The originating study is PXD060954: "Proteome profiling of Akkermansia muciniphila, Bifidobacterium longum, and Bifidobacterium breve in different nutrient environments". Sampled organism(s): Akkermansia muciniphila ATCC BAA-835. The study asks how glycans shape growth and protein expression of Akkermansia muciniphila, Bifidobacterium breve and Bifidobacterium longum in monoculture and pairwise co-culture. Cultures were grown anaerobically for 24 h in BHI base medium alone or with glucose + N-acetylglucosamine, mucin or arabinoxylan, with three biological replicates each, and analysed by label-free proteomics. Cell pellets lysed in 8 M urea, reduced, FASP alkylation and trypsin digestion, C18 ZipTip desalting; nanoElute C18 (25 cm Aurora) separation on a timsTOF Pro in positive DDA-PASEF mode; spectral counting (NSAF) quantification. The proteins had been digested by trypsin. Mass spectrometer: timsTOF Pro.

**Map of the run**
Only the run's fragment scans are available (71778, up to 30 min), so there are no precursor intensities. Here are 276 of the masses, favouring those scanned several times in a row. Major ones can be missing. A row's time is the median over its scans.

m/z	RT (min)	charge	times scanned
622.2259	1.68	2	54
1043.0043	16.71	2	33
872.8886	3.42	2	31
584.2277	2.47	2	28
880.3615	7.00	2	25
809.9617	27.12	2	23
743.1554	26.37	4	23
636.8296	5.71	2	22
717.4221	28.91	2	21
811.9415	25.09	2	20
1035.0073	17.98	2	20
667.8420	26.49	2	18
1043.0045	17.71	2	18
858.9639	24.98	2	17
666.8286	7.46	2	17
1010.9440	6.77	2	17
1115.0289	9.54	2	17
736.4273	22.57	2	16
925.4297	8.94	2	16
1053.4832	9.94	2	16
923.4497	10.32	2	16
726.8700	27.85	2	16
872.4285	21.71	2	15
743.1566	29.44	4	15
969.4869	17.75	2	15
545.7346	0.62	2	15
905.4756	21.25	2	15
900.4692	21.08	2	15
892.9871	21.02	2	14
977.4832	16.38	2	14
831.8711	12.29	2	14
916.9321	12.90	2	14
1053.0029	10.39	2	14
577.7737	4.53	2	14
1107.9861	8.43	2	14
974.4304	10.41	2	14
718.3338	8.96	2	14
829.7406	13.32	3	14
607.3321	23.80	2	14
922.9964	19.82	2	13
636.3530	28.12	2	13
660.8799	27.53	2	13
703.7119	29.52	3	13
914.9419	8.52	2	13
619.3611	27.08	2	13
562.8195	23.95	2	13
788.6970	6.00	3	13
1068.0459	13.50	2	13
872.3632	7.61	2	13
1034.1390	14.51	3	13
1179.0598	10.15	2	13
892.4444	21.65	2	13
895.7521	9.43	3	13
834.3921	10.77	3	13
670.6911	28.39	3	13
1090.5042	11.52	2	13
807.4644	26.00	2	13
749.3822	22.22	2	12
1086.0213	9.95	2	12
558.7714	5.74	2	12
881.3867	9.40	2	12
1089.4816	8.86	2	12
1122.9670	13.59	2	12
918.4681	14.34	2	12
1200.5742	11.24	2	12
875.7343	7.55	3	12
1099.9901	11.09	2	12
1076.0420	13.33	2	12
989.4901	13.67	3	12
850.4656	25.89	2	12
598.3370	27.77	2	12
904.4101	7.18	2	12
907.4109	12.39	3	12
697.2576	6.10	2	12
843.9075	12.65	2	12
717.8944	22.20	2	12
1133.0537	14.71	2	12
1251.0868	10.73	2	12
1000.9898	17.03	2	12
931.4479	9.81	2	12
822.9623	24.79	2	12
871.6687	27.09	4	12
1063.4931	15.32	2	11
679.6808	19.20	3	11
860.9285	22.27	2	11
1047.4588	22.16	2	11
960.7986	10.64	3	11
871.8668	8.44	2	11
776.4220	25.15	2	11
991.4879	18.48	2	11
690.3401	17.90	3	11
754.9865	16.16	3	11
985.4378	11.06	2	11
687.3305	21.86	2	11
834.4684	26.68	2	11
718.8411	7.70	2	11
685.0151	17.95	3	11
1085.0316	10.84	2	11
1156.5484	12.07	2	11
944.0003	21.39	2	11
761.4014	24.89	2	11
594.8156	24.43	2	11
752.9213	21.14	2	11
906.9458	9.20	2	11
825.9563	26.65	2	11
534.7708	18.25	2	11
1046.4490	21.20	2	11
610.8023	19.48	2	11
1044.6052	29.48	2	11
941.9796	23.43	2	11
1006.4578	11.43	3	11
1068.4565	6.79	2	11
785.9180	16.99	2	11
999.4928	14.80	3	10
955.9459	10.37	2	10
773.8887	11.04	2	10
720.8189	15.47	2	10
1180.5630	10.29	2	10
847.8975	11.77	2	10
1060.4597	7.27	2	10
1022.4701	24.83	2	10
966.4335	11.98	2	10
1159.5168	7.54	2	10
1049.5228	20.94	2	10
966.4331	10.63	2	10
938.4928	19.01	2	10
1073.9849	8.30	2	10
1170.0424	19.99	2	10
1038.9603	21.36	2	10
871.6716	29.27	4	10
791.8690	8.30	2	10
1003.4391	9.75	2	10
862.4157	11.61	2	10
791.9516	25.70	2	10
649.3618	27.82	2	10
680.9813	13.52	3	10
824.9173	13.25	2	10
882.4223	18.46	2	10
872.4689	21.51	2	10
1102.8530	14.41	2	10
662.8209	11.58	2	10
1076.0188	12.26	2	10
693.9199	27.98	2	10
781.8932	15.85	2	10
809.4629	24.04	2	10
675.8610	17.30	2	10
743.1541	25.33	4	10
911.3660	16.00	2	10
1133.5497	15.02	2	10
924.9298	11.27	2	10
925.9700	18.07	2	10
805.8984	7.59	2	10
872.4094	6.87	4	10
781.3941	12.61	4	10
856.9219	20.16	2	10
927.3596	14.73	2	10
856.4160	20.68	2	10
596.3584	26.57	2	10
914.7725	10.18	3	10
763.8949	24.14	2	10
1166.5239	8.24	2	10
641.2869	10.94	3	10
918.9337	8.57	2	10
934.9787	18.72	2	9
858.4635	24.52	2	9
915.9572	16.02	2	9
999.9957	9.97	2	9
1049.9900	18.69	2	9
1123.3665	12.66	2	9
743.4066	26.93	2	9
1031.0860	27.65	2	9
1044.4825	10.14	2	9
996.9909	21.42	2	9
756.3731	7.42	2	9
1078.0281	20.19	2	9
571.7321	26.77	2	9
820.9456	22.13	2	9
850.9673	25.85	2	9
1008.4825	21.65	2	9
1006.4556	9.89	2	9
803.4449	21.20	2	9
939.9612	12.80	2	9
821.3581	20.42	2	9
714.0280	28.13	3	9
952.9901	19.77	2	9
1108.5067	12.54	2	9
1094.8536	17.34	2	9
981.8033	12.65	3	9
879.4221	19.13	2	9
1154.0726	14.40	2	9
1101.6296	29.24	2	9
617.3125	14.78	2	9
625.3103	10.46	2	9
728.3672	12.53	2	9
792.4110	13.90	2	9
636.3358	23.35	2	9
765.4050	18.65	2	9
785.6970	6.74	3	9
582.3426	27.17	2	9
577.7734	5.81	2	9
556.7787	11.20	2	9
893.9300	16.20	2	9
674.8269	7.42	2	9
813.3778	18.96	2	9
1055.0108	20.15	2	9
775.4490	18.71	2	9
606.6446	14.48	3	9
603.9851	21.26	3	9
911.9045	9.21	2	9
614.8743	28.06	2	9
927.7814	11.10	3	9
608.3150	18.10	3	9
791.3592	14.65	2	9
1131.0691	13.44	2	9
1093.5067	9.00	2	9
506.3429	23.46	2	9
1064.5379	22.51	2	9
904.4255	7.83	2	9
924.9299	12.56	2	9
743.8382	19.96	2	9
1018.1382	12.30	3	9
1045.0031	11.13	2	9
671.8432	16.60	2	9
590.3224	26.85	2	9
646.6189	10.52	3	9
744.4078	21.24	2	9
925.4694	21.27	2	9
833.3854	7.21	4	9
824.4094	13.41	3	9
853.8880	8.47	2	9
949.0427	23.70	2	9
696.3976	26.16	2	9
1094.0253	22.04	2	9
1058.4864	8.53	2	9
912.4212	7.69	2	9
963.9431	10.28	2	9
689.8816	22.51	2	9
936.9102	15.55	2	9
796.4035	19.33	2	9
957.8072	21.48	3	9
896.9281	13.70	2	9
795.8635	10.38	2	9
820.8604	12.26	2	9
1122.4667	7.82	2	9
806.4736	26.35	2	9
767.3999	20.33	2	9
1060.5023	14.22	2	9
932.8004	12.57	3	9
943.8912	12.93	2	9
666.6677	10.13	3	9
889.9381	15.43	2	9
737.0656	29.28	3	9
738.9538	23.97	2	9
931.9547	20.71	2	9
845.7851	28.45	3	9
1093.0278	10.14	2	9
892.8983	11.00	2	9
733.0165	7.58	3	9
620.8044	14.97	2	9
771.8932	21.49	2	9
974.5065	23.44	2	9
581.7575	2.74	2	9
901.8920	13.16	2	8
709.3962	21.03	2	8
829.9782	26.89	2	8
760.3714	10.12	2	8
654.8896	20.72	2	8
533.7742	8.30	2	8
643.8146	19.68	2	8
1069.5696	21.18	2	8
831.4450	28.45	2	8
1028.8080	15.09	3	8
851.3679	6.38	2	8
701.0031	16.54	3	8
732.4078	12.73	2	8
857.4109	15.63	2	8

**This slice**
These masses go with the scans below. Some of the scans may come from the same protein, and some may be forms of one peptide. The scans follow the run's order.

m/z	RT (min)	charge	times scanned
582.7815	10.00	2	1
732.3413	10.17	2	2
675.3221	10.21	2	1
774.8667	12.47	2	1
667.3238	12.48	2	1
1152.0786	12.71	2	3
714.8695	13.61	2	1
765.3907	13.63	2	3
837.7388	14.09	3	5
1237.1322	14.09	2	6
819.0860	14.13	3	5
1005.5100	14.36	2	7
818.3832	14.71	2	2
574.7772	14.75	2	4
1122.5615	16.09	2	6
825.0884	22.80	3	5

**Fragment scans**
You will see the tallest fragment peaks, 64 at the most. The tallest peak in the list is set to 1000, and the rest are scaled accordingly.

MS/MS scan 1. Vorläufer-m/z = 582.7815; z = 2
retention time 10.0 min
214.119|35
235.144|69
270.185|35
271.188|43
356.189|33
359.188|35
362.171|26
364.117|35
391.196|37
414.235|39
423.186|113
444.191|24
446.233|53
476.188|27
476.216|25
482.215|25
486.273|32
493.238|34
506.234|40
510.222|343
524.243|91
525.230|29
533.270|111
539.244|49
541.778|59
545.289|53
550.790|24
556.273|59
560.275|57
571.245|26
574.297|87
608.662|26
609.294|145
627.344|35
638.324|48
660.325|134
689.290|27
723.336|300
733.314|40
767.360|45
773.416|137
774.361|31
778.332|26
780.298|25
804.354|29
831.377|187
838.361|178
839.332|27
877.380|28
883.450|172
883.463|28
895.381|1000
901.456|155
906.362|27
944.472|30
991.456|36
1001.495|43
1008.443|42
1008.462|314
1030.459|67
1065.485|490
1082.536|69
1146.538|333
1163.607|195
Likeliest peptide: VGIGDNVSM(ox)EK
ID confidence: 0.99
Marked peaks: internal NV = 214.119; b3 = 270.185; y6 2+ = 362.171; internal SM(ox)E = 364.117; y3 = 423.186; y4 = 510.222; y10-H2O 2+ = 524.243; b6-NH3 = 539.244; y5-CH4SO = 545.289; b6 = 556.273; y5 = 609.294; b7-NH3 = 638.324; y6 = 723.336; y7-CH4SO = 774.361; y7 = 838.361; y8-H2O = 877.380; y8 = 895.381; y9-CH4SO = 944.472; y10-CH4SO = 1001.495; y9 = 1008.462; y10 = 1065.485

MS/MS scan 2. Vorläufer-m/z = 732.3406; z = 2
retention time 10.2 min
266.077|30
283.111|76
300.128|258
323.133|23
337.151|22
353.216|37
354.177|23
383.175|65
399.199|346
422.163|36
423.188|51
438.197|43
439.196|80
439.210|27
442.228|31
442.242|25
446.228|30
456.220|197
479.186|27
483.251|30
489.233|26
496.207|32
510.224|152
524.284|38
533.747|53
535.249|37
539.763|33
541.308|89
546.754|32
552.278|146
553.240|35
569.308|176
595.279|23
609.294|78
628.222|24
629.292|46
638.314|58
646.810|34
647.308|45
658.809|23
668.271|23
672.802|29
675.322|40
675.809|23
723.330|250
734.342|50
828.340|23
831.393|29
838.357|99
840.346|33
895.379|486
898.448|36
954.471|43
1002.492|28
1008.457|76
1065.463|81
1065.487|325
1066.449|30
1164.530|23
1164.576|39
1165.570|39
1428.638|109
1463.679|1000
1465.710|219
Relative to scan 1, this peptide measures about 299.12 Da heavier. Shared peaks include that scan's y3, y4, y5, y6, y7, y8, y9 and y10. Shifted by that mass: scan 1's b3 to 569.308 (b6 here).
Likeliest peptide: NGQVGIGDNVSM(ox)EK
ID confidence: 0.99
Marked peaks: b3 = 300.128; b4 = 399.199; y3 = 423.188; b5-NH3 = 439.196; b5 = 456.220; y4 = 510.224; a6 = 541.308; b6-NH3 = 552.278; b6 = 569.308; y5 = 609.294; y12 2+ = 646.810; y12 2+ 13C = 647.308; y13 2+ = 675.322; y6 = 723.330; y7 = 838.357; y8 = 895.379; b10 = 954.471; y9 = 1008.457; y10 = 1065.487; y11 = 1164.576; y11 13C = 1165.570; precursor = 1463.679

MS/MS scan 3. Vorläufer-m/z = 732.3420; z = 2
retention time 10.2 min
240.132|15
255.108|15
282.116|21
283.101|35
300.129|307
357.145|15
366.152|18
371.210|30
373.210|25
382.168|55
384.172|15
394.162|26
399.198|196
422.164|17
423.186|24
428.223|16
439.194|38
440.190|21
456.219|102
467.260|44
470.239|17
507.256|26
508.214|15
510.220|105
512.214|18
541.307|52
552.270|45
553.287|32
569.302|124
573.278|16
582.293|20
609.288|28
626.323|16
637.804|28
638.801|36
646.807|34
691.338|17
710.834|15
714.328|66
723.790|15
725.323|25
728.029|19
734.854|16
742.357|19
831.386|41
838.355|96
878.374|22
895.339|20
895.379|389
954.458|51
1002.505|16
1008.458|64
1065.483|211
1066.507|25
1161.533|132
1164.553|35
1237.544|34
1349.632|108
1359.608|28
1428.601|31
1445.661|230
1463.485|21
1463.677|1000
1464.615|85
Same precursor as scan 2 and at about the same time. Shared peaks include that scan's y4, y5, y7, y8, y9, y10, y11 and y12 2+.
Likeliest peptide: NGQVGIGDNVSM(ox)EK
ID confidence: 0.99
Marked peaks: b3-H2O = 282.116; b3-NH3 = 283.101; b3 = 300.129; b4-NH3 = 382.168; b4 = 399.198; y3 = 423.186; a5 = 428.223; b5-NH3 = 439.194; b5 = 456.219; y4 = 510.220; a6 = 541.307; b6-NH3 = 552.270; b6 = 569.302; y5 = 609.288; b7 = 626.323; y12-H2O 2+ = 637.804; y12 2+ = 646.807; y8-CH4SO = 831.386; y7 = 838.355; y8 = 895.379; b10 = 954.458; y9 = 1008.458; y10 = 1065.483; y11 = 1164.553; y13 = 1349.632; precursor = 1463.677

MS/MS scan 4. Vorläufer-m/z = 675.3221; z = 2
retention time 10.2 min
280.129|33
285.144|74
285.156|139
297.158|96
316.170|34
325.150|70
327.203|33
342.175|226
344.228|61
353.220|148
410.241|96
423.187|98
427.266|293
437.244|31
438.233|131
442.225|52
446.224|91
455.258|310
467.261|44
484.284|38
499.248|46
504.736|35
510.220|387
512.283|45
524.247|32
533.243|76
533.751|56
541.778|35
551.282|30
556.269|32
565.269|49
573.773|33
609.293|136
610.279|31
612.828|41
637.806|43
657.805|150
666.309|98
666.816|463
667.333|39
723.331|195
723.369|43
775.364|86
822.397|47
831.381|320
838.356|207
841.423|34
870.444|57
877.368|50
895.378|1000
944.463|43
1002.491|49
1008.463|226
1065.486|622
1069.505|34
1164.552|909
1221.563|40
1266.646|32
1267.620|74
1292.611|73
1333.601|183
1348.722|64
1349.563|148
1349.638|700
Relative to scan 2, the neutral mass is about 114.04 Da lighter. Recurring here: that scan's y4, y5, y6, y7, y8, y9, y10 and y11. Shifted by that mass: scan 2's b4 to 285.156 (b3 here), b5 to 342.175 (b4 here).
Likeliest peptide: GQVGIGDNVSM(ox)EK
ID confidence: 0.99
Marked peaks: b3 = 285.156; b4-NH3 = 325.150; internal VGIG = 327.203; b4 = 342.175; y3 = 423.187; a5 = 427.266; b5-H2O = 437.244; b5-NH3 = 438.233; y4-CH4SO = 446.224; b5 = 455.258; a6 = 484.284; y9 2+ = 504.736; y4 = 510.220; b6 = 512.283; y10-H2O 2+ = 524.247; y10 2+ = 533.243; y11-H2O 2+ = 573.773; y5 = 609.293; b7-NH3 = 610.279; y12-H2O 2+ = 637.806; precursor-H2O 2+ = 666.309; precursor-NH3 2+ = 666.816; y6 = 723.331; b9-H2O = 822.397; y8-CH4SO = 831.381; y7 = 838.356; y8-H2O = 877.368; y8 = 895.378; y9-CH4SO = 944.463; y9 = 1008.463; y10 = 1065.486; y11 = 1164.552; y12 = 1292.611; precursor = 1349.638

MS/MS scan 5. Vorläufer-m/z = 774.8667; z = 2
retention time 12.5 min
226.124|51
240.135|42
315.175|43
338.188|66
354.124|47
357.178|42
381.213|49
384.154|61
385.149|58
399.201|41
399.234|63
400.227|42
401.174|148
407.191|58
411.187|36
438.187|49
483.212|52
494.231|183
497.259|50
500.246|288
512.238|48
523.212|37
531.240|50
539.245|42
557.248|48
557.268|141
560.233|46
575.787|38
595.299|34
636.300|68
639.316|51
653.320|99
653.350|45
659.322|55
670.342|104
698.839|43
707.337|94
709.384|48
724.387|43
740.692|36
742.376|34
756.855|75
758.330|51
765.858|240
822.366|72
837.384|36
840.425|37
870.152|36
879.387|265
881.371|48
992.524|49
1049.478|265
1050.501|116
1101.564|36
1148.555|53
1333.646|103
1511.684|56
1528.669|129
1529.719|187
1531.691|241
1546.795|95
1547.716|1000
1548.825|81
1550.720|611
Likeliest peptide: TNGQVGIGDNVSMEK
ID confidence: 0.99
Marked peaks: b4-NH3 = 384.154; internal NGQV = 399.201; b4 = 401.174; y3 = 407.191; b5-NH3 = 483.212; y4 = 494.231; b5 = 500.246; b6 = 557.268; b7-NH3 = 653.320; b7 = 670.342; y6 = 707.337; precursor-H2O 2+ = 765.858; y7 = 822.366; y8 = 879.387; y10 = 1049.478; y11 = 1148.555; y13 = 1333.646

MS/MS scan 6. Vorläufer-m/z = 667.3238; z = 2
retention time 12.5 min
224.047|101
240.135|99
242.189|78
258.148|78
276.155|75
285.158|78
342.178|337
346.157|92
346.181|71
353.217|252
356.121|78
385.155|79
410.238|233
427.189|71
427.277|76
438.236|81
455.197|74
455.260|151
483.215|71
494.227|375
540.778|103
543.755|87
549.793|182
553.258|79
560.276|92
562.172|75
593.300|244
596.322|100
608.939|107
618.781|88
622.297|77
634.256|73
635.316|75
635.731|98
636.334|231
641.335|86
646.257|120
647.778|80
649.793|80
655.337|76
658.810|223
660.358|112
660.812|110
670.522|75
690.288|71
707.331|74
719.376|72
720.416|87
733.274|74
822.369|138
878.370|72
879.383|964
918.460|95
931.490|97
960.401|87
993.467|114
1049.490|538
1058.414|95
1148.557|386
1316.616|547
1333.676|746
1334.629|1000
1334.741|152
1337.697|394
Relative to scan 4, the neutral mass is about 16.00 Da lighter. Recurring here: that scan's b3, b4 and b5. Moved by the same mass: that scan's y4 to 494.227, y5 to 593.300, y6 to 707.331, y7 to 822.369, y8 to 879.383.
Likeliest peptide: GQVGIGDNVSMEK
ID confidence: 0.99
Marked peaks: y2-H2O = 258.148; y2 = 276.155; b3 = 285.158; b4 = 342.178; b5-NH3 = 438.236; b5 = 455.260; y4 = 494.227; y5 = 593.300; precursor-NH3 2+ = 658.810; y6 = 707.331; y7 = 822.369; y8 = 879.383; y10 = 1049.490; y11 = 1148.557

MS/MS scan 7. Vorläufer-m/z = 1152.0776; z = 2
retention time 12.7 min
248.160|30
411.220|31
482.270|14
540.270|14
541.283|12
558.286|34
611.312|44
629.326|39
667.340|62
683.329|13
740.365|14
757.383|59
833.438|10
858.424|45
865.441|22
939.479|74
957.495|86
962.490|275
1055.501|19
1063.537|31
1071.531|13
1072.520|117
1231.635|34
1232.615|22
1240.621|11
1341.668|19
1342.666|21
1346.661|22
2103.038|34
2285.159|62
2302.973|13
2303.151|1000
Likeliest peptide: TVTGQAAQTVDPATPPTGQAYTK
ID confidence: 0.99
Marked peaks: y2 = 248.160; y3 = 411.220; y4 = 482.270; b6-H2O = 540.270; b6 = 558.286; b7-H2O = 611.312; b7 = 629.326; y6 = 667.340; b8-NH3 = 740.365; b8 = 757.383; b9 = 858.424; y8 = 865.441; b10-H2O = 939.479; b10 = 957.495; y9 = 962.490; b11-NH3 = 1055.501; y10 = 1063.537; b11 = 1072.520; y12 = 1231.635; b13 = 1240.621; b14 = 1341.668; b14 13C = 1342.666; y13 = 1346.661; y21 = 2103.038; precursor = 2303.151

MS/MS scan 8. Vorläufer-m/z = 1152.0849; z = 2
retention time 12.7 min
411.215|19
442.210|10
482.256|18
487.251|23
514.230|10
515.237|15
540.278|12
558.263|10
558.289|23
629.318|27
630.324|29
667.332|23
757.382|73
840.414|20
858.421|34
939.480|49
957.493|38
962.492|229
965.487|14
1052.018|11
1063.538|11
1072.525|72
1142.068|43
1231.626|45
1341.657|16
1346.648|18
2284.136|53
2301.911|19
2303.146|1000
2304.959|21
Same precursor as scan 7 and at about the same time. The peaks in common include that scan's b10, b11, b14, y6, y9, y10, y12 and y13.
Likeliest peptide: TVTGQAAQTVDPATPPTGQAYTK
ID confidence: 0.90
Marked peaks: y4 = 482.256; b5 = 487.251; b6-H2O = 540.278; b6 = 558.289; b7 = 629.318; y6 = 667.332; b8 = 757.382; b9-H2O = 840.414; b9 = 858.421; b10-H2O = 939.480; b10 = 957.493; y9 = 962.492; y21 2+ = 1052.018; y10 = 1063.538; b11 = 1072.525; y12 = 1231.626; b14 = 1341.657; y13 = 1346.648; precursor = 2303.146

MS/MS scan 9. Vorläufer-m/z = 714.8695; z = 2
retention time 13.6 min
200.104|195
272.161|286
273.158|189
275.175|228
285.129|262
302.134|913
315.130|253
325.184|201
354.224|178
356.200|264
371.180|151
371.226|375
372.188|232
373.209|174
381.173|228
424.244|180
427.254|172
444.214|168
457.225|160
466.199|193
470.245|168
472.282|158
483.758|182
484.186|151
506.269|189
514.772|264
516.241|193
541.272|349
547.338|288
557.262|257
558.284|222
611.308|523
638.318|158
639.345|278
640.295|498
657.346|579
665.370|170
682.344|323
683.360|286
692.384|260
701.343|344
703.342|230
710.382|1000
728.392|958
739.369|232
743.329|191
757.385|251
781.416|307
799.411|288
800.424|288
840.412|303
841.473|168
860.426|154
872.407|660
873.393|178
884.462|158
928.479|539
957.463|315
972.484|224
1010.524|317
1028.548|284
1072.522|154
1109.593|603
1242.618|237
Likeliest peptide: AVTVTGQAAQTVDPA
ID confidence: 0.99
Marked peaks: b3 = 272.161; y3 = 302.134; b4 = 371.226; internal AAQT = 372.188; b5 = 472.282; b7-H2O = 639.345; b7 = 657.346; y7 = 701.343; b8-H2O = 710.382; b8 = 728.392; b9-H2O = 781.416; y10 = 957.463; b11-H2O = 1010.524; b11 = 1028.548; b12-H2O = 1109.593; b13 = 1242.618

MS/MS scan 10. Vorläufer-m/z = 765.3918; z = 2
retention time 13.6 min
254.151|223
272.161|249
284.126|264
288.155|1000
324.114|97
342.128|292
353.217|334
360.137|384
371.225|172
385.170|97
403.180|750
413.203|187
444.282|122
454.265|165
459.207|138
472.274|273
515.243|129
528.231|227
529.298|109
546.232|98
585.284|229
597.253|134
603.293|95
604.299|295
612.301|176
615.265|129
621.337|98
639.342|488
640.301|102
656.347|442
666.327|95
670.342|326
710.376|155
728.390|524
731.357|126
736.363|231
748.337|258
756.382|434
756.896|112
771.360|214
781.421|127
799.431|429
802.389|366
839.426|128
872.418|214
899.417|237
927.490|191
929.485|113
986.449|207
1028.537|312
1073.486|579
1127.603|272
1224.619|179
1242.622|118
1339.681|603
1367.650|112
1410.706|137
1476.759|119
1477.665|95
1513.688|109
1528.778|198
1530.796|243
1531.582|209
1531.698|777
Compared with scan 9, this peptide measures about 101.04 Da heavier. Shared peaks include that scan's b3, b4, b5, b8, b11 and b13. Shifted by that mass: that scan's y3 to 403.180 (y4 here), y7 to 802.389 (y8 here).
Likeliest peptide: AVTVTGQAAQTVDPAT
ID confidence: 0.99
Marked peaks: b3-H2O = 254.151; b3 = 272.161; internal DPA = 284.126; y3 = 288.155; b4-H2O = 353.217; b4 = 371.225; y4-H2O = 385.170; y4 = 403.180; internal TVDP = 413.203; a5 = 444.282; b5-H2O = 454.265; b5 = 472.274; b6 = 529.298; y6-H2O = 585.284; y6 = 603.293; b7-H2O = 639.342; b8-H2O = 710.376; b8 = 728.390; y7 = 731.357; precursor-H2O 2+ = 756.382; b9-H2O = 781.421; b9 = 799.431; y8 = 802.389; b10 = 927.490; b11 = 1028.537; b12 = 1127.603; b13-H2O = 1224.619; b13 = 1242.622; b14 = 1339.681; b15 = 1410.706

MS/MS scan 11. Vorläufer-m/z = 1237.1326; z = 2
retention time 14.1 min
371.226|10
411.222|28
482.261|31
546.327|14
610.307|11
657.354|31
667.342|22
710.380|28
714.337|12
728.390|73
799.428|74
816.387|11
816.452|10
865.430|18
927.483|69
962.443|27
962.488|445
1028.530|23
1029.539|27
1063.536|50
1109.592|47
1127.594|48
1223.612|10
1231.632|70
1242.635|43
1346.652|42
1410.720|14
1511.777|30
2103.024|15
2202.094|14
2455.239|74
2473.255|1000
Relative to scan 8, the neutral mass is about 170.10 Da heavier. Recurring here: that scan's y4, y6, y9, y10, y12 and y13. Moved by the same mass: that scan's b5 to 657.354 (b7 here), b6 to 728.390 (b8 here), b7 to 799.428 (b9 here), b8 to 927.483 (b10 here), b9 to 1028.530 (b11 here).
Likeliest peptide: AVTVTGQAAQTVDPATPPTGQAYTK
ID confidence: 0.99
Marked peaks: b4 = 371.226; y3 = 411.222; y4 = 482.261; y5 = 610.307; b7 = 657.354; y6 = 667.342; b8-H2O = 710.380; b8 = 728.390; b9 = 799.428; y8 = 865.430; b10 = 927.483; y9 = 962.488; b11 = 1028.530; b11 13C = 1029.539; y10 = 1063.536; b12-H2O = 1109.592; b12 = 1127.594; y12 = 1231.632; b13 = 1242.635; y13 = 1346.652; b15 = 1410.720; b16 = 1511.777; y21 = 2103.024; y22 = 2202.094; precursor = 2473.255

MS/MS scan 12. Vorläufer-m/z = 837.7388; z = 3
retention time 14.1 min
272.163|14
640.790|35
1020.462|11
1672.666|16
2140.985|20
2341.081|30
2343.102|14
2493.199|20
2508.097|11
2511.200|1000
Likeliest peptide: AVTVTGQAAQTVDPATPPTGQAYTK and a calcium ion in place of two protons (+37.947 Da), position not fixed by the fragments
ID confidence: 0.40
Marked peaks: b3 = 272.163; y20 2+ = 1020.462; y21 = 2140.985; y23 = 2341.081; precursor = 2511.200

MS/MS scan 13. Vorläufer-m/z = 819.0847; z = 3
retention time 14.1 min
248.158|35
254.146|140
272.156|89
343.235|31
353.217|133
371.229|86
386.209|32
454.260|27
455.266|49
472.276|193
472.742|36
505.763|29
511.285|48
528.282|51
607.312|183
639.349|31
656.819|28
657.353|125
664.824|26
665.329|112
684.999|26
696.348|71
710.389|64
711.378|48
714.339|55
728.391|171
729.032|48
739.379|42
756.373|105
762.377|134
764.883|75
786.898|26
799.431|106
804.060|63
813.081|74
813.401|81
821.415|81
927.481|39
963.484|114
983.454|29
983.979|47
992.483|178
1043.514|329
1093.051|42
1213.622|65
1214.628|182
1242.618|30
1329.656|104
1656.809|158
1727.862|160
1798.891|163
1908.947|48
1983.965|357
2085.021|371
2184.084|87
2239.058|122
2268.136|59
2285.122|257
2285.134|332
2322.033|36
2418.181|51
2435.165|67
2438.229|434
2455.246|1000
Relative to scan 11, this peptide measures about 18.02 Da lighter. Shared peaks include scan 11's b4, b7, b8, b9, b10 and b13. Shifted by that mass: scan 11's y12 to 1213.622, y21 to 2085.021, y22 to 2184.084.
Likeliest peptide: AVTVTGQAAQTVDPATPPT(-h2o)GQAYTK
ID confidence: 0.65
Other possibilities: AVTVTGQAAQTVDPATPPTGQAYT(-h2o)K - 0.15
Marked peaks (best match): y2 = 248.158; b3-H2O = 254.146; b3 = 272.156; a4 = 343.235; b4-H2O = 353.217; b4 = 371.229; b5-H2O = 454.260; b5 = 472.276; y9 2+ = 472.742; b6-H2O = 511.285; y12 2+ = 607.312; b7-H2O = 639.349; b7 = 657.353; y13 2+ = 664.824; b8-H2O = 710.389; b8 = 728.391; y15-NH3 2+ = 756.373; y23 3+ = 762.377; y15 2+ = 764.883; b9 = 799.431; precursor-H2O 3+ = 813.081; precursor-NH3 3+ = 813.401; b10 = 927.481; y20-NH3 2+ = 983.979; y20 2+ = 992.483; y12 = 1213.622; a13 = 1214.628; b13 = 1242.618; y16 = 1656.809; y17 = 1727.862; y18 = 1798.891; y19-H2O = 1908.947; y20 = 1983.965; y21 = 2085.021; y22 = 2184.084; y23-NH3 = 2268.136; y23 = 2285.134; precursor = 2455.246

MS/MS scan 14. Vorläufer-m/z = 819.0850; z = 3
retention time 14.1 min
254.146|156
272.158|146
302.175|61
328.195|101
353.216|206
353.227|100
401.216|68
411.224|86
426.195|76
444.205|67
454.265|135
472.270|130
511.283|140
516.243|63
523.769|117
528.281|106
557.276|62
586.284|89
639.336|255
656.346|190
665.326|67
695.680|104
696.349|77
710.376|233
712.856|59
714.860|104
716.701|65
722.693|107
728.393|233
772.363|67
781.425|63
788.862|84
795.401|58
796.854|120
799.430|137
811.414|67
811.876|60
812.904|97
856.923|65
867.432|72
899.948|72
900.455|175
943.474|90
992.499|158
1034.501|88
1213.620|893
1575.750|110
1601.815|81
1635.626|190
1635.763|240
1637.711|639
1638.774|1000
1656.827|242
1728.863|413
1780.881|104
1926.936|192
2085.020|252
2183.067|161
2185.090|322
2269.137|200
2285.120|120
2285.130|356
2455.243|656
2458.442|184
Likeliest peptide: AVTVTGQAAQTVDPATPPT(-h2o)GQAYTK
ID confidence: 0.20
Other possibilities: AVTVTGQAAQTVDPAT(-h2o)PPTGQAYTK - 0.15
Marked peaks (best match): b3-H2O = 254.146; b3 = 272.158; b4-H2O = 353.216; y3 = 411.224; internal QTVD = 444.205; b5-H2O = 454.265; b5 = 472.270; b6-H2O = 511.283; b7-H2O = 639.336; b8-H2O = 710.376; b8 = 728.393; b9-H2O = 781.425; y24 3+ = 795.401; b9 = 799.430; y18 2+ = 899.948; y20 2+ = 992.499; y21-NH3 2+ = 1034.501; y12 = 1213.620; y16 = 1656.827; y18-H2O = 1780.881; y19 = 1926.936; y21 = 2085.020; y23 = 2285.130; precursor = 2455.243

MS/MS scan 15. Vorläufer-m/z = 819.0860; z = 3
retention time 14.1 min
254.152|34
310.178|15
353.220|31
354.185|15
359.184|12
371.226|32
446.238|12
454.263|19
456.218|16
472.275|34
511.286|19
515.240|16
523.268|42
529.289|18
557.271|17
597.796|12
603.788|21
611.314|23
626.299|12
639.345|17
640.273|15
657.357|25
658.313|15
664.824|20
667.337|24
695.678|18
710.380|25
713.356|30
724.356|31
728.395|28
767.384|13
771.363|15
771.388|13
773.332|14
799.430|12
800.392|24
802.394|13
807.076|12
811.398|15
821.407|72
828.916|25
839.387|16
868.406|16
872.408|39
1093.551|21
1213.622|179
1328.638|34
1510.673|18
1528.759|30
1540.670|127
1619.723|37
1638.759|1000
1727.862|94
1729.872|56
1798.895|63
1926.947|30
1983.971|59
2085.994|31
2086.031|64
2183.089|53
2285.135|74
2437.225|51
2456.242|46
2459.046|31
Likeliest peptide: AVTVTGQAAQTVDPATPPT(-h2o)GQAYTK
ID confidence: 0.45
Other possibilities: AVTVTGQAAQTVDPAT(-h2o)PPTGQAYTK - 0.35; AVTVTGQAAQTVDPATPPTGQAYT(-h2o)K - 0.05
Marked peaks (best match): b3-H2O = 254.152; b4-H2O = 353.220; b4 = 371.226; b5-H2O = 454.263; b5 = 472.275; b6-H2O = 511.286; y10 2+ = 523.268; b6 = 529.289; b7-H2O = 639.345; b7 = 657.357; y13 2+ = 664.824; y6 = 667.337; b8-H2O = 710.380; b8 = 728.395; b9 = 799.430; y16 2+ = 828.916; y12 = 1213.622; y13 = 1328.638; y15 = 1528.759; y17 = 1727.862; y18 = 1798.895; y19 = 1926.947; y20 = 1983.971; y23 = 2285.135

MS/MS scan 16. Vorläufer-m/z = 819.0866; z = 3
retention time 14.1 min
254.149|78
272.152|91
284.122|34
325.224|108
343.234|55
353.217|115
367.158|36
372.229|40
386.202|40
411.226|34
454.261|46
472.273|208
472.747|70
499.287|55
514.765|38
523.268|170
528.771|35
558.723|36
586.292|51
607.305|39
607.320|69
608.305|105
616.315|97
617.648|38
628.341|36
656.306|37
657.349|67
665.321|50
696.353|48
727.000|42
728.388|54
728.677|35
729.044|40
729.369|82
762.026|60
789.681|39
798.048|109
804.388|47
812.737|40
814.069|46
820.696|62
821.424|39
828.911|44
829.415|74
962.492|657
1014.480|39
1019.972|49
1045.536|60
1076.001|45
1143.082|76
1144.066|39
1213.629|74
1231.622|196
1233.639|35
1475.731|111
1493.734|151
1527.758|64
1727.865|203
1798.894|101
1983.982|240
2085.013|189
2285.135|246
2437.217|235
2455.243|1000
Likeliest peptide: unknown

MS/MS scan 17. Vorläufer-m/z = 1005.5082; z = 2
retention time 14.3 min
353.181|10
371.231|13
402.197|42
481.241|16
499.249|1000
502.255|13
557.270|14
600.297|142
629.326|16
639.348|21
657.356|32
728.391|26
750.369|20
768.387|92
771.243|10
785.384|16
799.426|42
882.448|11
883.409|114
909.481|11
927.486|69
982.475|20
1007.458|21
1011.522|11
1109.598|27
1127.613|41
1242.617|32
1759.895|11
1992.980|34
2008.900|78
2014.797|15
Against scan 11, this peptide measures about 463.25 Da lighter. Shared peaks include that scan's b4, b7, b8, b9, b10, b12 and b13. Moved by the same mass: scan 11's y9 to 499.249 (y5 here), y10 to 600.297 (y6 here), y12 to 768.387 (y8 here), y13 to 883.409 (y9 here).
Likeliest peptide: AVTVTGQAAQTVDPATPPTGQ
ID confidence: 0.99
Marked peaks: internal PPTG = 353.181; b4 = 371.231; y4 = 402.197; y5-H2O = 481.241; y5 = 499.249; y6 = 600.297; b7-H2O = 639.348; b7 = 657.356; b8 = 728.391; y8-H2O = 750.369; y8 = 768.387; b9 = 799.426; y9 = 883.409; b10-H2O = 909.481; b10 = 927.486; y10 = 982.475; b11-NH3 = 1011.522; b12-H2O = 1109.598; b12 = 1127.613; b13 = 1242.617

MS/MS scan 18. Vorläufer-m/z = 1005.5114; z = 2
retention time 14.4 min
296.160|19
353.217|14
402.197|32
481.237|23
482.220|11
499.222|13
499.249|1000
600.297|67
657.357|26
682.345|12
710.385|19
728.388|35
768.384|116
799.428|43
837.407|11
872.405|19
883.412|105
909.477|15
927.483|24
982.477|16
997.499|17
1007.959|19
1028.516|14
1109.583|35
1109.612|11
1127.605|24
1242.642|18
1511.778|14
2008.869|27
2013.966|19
Same precursor as scan 17 and at about the same time. Recurring here: that scan's b12, b13, y4, y5, y6, y8, y9 and y10.
Likeliest peptide: AVTVTGQAAQTVDPATPPTGQ
ID confidence: 0.99
Marked peaks: internal TPP = 296.160; b4-H2O = 353.217; y4 = 402.197; y5-H2O = 481.237; y5-NH3 = 482.220; y5 = 499.249; y6 = 600.297; b7 = 657.357; b8-H2O = 710.385; b8 = 728.388; y8 = 768.384; b9 = 799.428; y9 = 883.412; b10-H2O = 909.477; b10 = 927.483; y10 = 982.477; b12-H2O = 1109.583; b12 = 1127.605; b13 = 1242.642; b16 = 1511.778

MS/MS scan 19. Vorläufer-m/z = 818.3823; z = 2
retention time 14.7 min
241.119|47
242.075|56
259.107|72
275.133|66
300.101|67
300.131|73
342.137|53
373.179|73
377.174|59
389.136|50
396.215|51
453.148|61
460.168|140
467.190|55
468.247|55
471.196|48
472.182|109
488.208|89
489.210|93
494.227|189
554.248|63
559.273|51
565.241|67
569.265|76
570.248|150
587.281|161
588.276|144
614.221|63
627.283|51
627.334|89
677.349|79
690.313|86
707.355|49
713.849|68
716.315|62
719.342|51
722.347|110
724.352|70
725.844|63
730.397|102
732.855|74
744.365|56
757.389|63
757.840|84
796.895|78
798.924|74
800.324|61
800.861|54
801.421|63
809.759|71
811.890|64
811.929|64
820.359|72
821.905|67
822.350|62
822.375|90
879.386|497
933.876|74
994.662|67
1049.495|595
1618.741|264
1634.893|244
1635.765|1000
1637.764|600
Against scan 5, this peptide measures about 87.03 Da heavier. Shared peaks include scan 5's y4, y7, y8 and y10. Shifted by that mass: scan 5's b4 to 488.208 (b5 here), b5 to 587.281 (b6 here), b7 to 757.389 (b8 here).
Likeliest peptide: STNGQVGIGDNVSMEK
ID confidence: 0.90
Marked peaks: a3 = 275.133; internal NGQ = 300.131; b4-H2O = 342.137; b5 = 488.208; y4 = 494.227; b6-H2O = 569.265; b6-NH3 = 570.248; b6 = 587.281; b7-NH3 = 627.283; y6-NH3 = 690.313; y14 2+ = 724.352; b8 = 757.389; y7 = 822.375; y8 = 879.386; y10 = 1049.495; precursor = 1635.765

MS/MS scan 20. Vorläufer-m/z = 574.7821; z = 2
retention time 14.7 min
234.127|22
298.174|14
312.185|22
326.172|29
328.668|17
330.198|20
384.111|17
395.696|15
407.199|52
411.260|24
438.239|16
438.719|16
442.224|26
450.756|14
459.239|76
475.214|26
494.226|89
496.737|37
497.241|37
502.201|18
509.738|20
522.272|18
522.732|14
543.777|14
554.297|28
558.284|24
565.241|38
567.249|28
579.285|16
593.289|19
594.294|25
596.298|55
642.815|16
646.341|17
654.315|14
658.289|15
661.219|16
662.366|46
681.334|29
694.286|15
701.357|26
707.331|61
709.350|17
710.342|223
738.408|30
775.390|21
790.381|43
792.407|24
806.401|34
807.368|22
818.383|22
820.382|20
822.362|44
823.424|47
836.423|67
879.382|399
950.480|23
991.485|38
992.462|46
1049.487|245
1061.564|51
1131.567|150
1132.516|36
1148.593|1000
Compared with scan 1, this peptide measures about 16.00 Da lighter. Moved by the same mass: that scan's y4 to 494.226, y5 to 593.289, y6 to 707.331, y7 to 822.362, y8 to 879.382.
Likeliest peptide: VGIGDNVSMEK
ID confidence: 0.99
Marked peaks: y3 = 407.199; b5 = 442.224; y4 = 494.226; y9 2+ = 496.737; y9 2+ 13C = 497.241; y5 = 593.289; y6 = 707.331; y7 = 822.362; y8 = 879.382; y9 = 992.462; y10 = 1049.487

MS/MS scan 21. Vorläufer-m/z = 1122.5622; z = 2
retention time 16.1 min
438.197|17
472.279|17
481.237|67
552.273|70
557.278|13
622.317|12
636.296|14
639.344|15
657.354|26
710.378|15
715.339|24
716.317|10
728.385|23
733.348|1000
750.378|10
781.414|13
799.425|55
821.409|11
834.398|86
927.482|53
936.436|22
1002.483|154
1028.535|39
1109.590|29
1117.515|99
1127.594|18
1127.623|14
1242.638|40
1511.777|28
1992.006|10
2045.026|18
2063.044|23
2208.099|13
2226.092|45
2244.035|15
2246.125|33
Relative to scan 11, the neutral mass is about 229.14 Da lighter. The peaks in common include that scan's b7, b8, b9, b10, b11, b12, b13 and b16. Moved by the same mass: scan 11's y6 to 438.197 (y4 here), y8 to 636.296 (y6 here), y9 to 733.348 (y7 here), y10 to 834.398 (y8 here), y12 to 1002.483 (y10 here).
Likeliest peptide: AVTVTGQAAQTVDPATPPTGQAY
ID confidence: 0.99
Marked peaks: y4 = 438.197; b5 = 472.279; internal PPTGQ = 481.237; internal PPTGQA = 552.273; y6 = 636.296; b7-H2O = 639.344; b7 = 657.354; b8-H2O = 710.378; y7-H2O = 715.339; y7-NH3 = 716.317; b8 = 728.385; y7 = 733.348; b9-H2O = 781.414; b9 = 799.425; y8 = 834.398; b10 = 927.482; y10 = 1002.483; b11 = 1028.535; b12-H2O = 1109.590; y11 = 1117.515; b12 = 1127.594; b13 = 1242.638; b16 = 1511.777; b21 = 1992.006; b22-H2O = 2045.026; b22 = 2063.044

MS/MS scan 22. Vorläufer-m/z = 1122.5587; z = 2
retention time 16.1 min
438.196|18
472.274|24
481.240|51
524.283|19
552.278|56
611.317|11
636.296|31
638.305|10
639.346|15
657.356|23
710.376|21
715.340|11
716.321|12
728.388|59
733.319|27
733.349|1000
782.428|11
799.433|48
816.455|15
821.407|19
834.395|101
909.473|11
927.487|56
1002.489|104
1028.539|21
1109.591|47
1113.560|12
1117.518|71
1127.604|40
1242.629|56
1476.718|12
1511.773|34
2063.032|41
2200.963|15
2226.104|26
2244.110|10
Same precursor as scan 21 and at about the same time. The peaks in common include scan 21's b16, b22, y4, y6, y7, y8, y10 and y11.
Likeliest peptide: AVTVTGQAAQTVDPATPPTGQAY
ID confidence: 0.99
Marked peaks: y4 = 438.196; b5 = 472.274; internal PPTGQ = 481.240; internal PPTGQA = 552.278; y6 = 636.296; b7-H2O = 639.346; b7 = 657.356; b8-H2O = 710.376; y7-H2O = 715.340; y7-NH3 = 716.321; b8 = 728.388; y7 = 733.349; b9 = 799.433; y8 = 834.395; b10-H2O = 909.473; b10 = 927.487; y10 = 1002.489; b11 = 1028.539; b12-H2O = 1109.591; precursor-H2O 2+ = 1113.560; y11 = 1117.518; b12 = 1127.604; b13 = 1242.629; b16 = 1511.773; b22 = 2063.032; precursor = 2244.110

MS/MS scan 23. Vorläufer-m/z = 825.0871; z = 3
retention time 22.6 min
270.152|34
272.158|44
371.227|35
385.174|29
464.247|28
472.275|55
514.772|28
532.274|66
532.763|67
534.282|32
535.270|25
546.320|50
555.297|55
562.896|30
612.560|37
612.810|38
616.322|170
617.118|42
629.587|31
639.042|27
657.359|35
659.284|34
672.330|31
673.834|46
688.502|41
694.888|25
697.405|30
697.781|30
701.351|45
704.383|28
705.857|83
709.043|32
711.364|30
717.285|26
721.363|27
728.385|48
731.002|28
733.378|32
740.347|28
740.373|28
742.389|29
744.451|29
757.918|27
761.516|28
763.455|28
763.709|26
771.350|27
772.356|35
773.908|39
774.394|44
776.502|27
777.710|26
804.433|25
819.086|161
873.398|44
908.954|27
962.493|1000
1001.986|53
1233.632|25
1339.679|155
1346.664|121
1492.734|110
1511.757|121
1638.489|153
Same neutral mass as scan 11, in a different charge state, but 9 min later. Recurring here: that scan's b4, b7, b8, b16, y9 and y13.
Likeliest peptide: AVTVTGQAAQTVDPATPPTGQAYTK
ID confidence: 0.90
Marked peaks: b3 = 272.158; b4 = 371.227; y4-H2O = 464.247; b5 = 472.275; y10 2+ = 532.274; y12 2+ = 616.322; b7 = 657.359; y13 2+ = 673.834; b8-NH3 = 711.364; b8 = 728.385; precursor-H2O 3+ = 819.086; y18 2+ = 908.954; y9 = 962.493; b14 = 1339.679; y13 = 1346.664; b16 = 1511.757

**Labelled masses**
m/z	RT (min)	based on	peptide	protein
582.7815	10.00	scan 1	VGIGDNVSM(ox)EK	Outer membrane autotransporter barrel domain protein (B2UPY9)
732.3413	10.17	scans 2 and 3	NGQVGIGDNVSM(ox)EK	Outer membrane autotransporter barrel domain protein (B2UPY9)
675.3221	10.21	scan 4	GQVGIGDNVSM(ox)EK	Outer membrane autotransporter barrel domain protein (B2UPY9)
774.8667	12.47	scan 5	TNGQVGIGDNVSMEK	Outer membrane autotransporter barrel domain protein (B2UPY9)
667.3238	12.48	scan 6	GQVGIGDNVSMEK	Outer membrane autotransporter barrel domain protein (B2UPY9)
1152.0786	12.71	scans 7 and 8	TVTGQAAQTVDPATPPTGQAYTK	Outer membrane autotransporter barrel domain protein (B2UPY9)
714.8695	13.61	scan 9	AVTVTGQAAQTVDPA	Outer membrane autotransporter barrel domain protein (B2UPY9)
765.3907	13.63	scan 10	AVTVTGQAAQTVDPAT	Outer membrane autotransporter barrel domain protein (B2UPY9)
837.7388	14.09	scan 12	AVTVTGQAAQTVDPATPPTGQAYTK with a calcium ion in place of two protons (+37.947 Da) (unlocalised) (only a guess)	Outer membrane autotransporter barrel domain protein (B2UPY9), if the peptide is right
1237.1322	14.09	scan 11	AVTVTGQAAQTVDPATPPTGQAYTK	Outer membrane autotransporter barrel domain protein (B2UPY9)
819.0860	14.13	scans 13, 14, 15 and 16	AVTVTGQAAQTVDPATPPT(-h2o)GQAYTK (uncertain)	Outer membrane autotransporter barrel domain protein (B2UPY9), if the peptide is right
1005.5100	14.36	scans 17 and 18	AVTVTGQAAQTVDPATPPTGQ	Outer membrane autotransporter barrel domain protein (B2UPY9)
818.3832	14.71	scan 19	STNGQVGIGDNVSMEK	Outer membrane autotransporter barrel domain protein (B2UPY9)
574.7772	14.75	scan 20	VGIGDNVSMEK	Outer membrane autotransporter barrel domain protein (B2UPY9)
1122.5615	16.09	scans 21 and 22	AVTVTGQAAQTVDPATPPTGQAY	Outer membrane autotransporter barrel domain protein (B2UPY9)
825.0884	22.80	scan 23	AVTVTGQAAQTVDPATPPTGQAYTK	Outer membrane autotransporter barrel domain protein (B2UPY9)

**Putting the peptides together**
- Scans 1, 2, 3, 4, 5, 6, 7, 8, 9, 10, 11, 15, 17, 18, 19, 20, 21, 22 and 23: 11 peptides of Outer membrane autotransporter barrel domain protein (Amuc_0687, B2UPY9). These scans cover residues 151-191 of its 1044 residues. Scans 12, 13 and 14 may belong here too.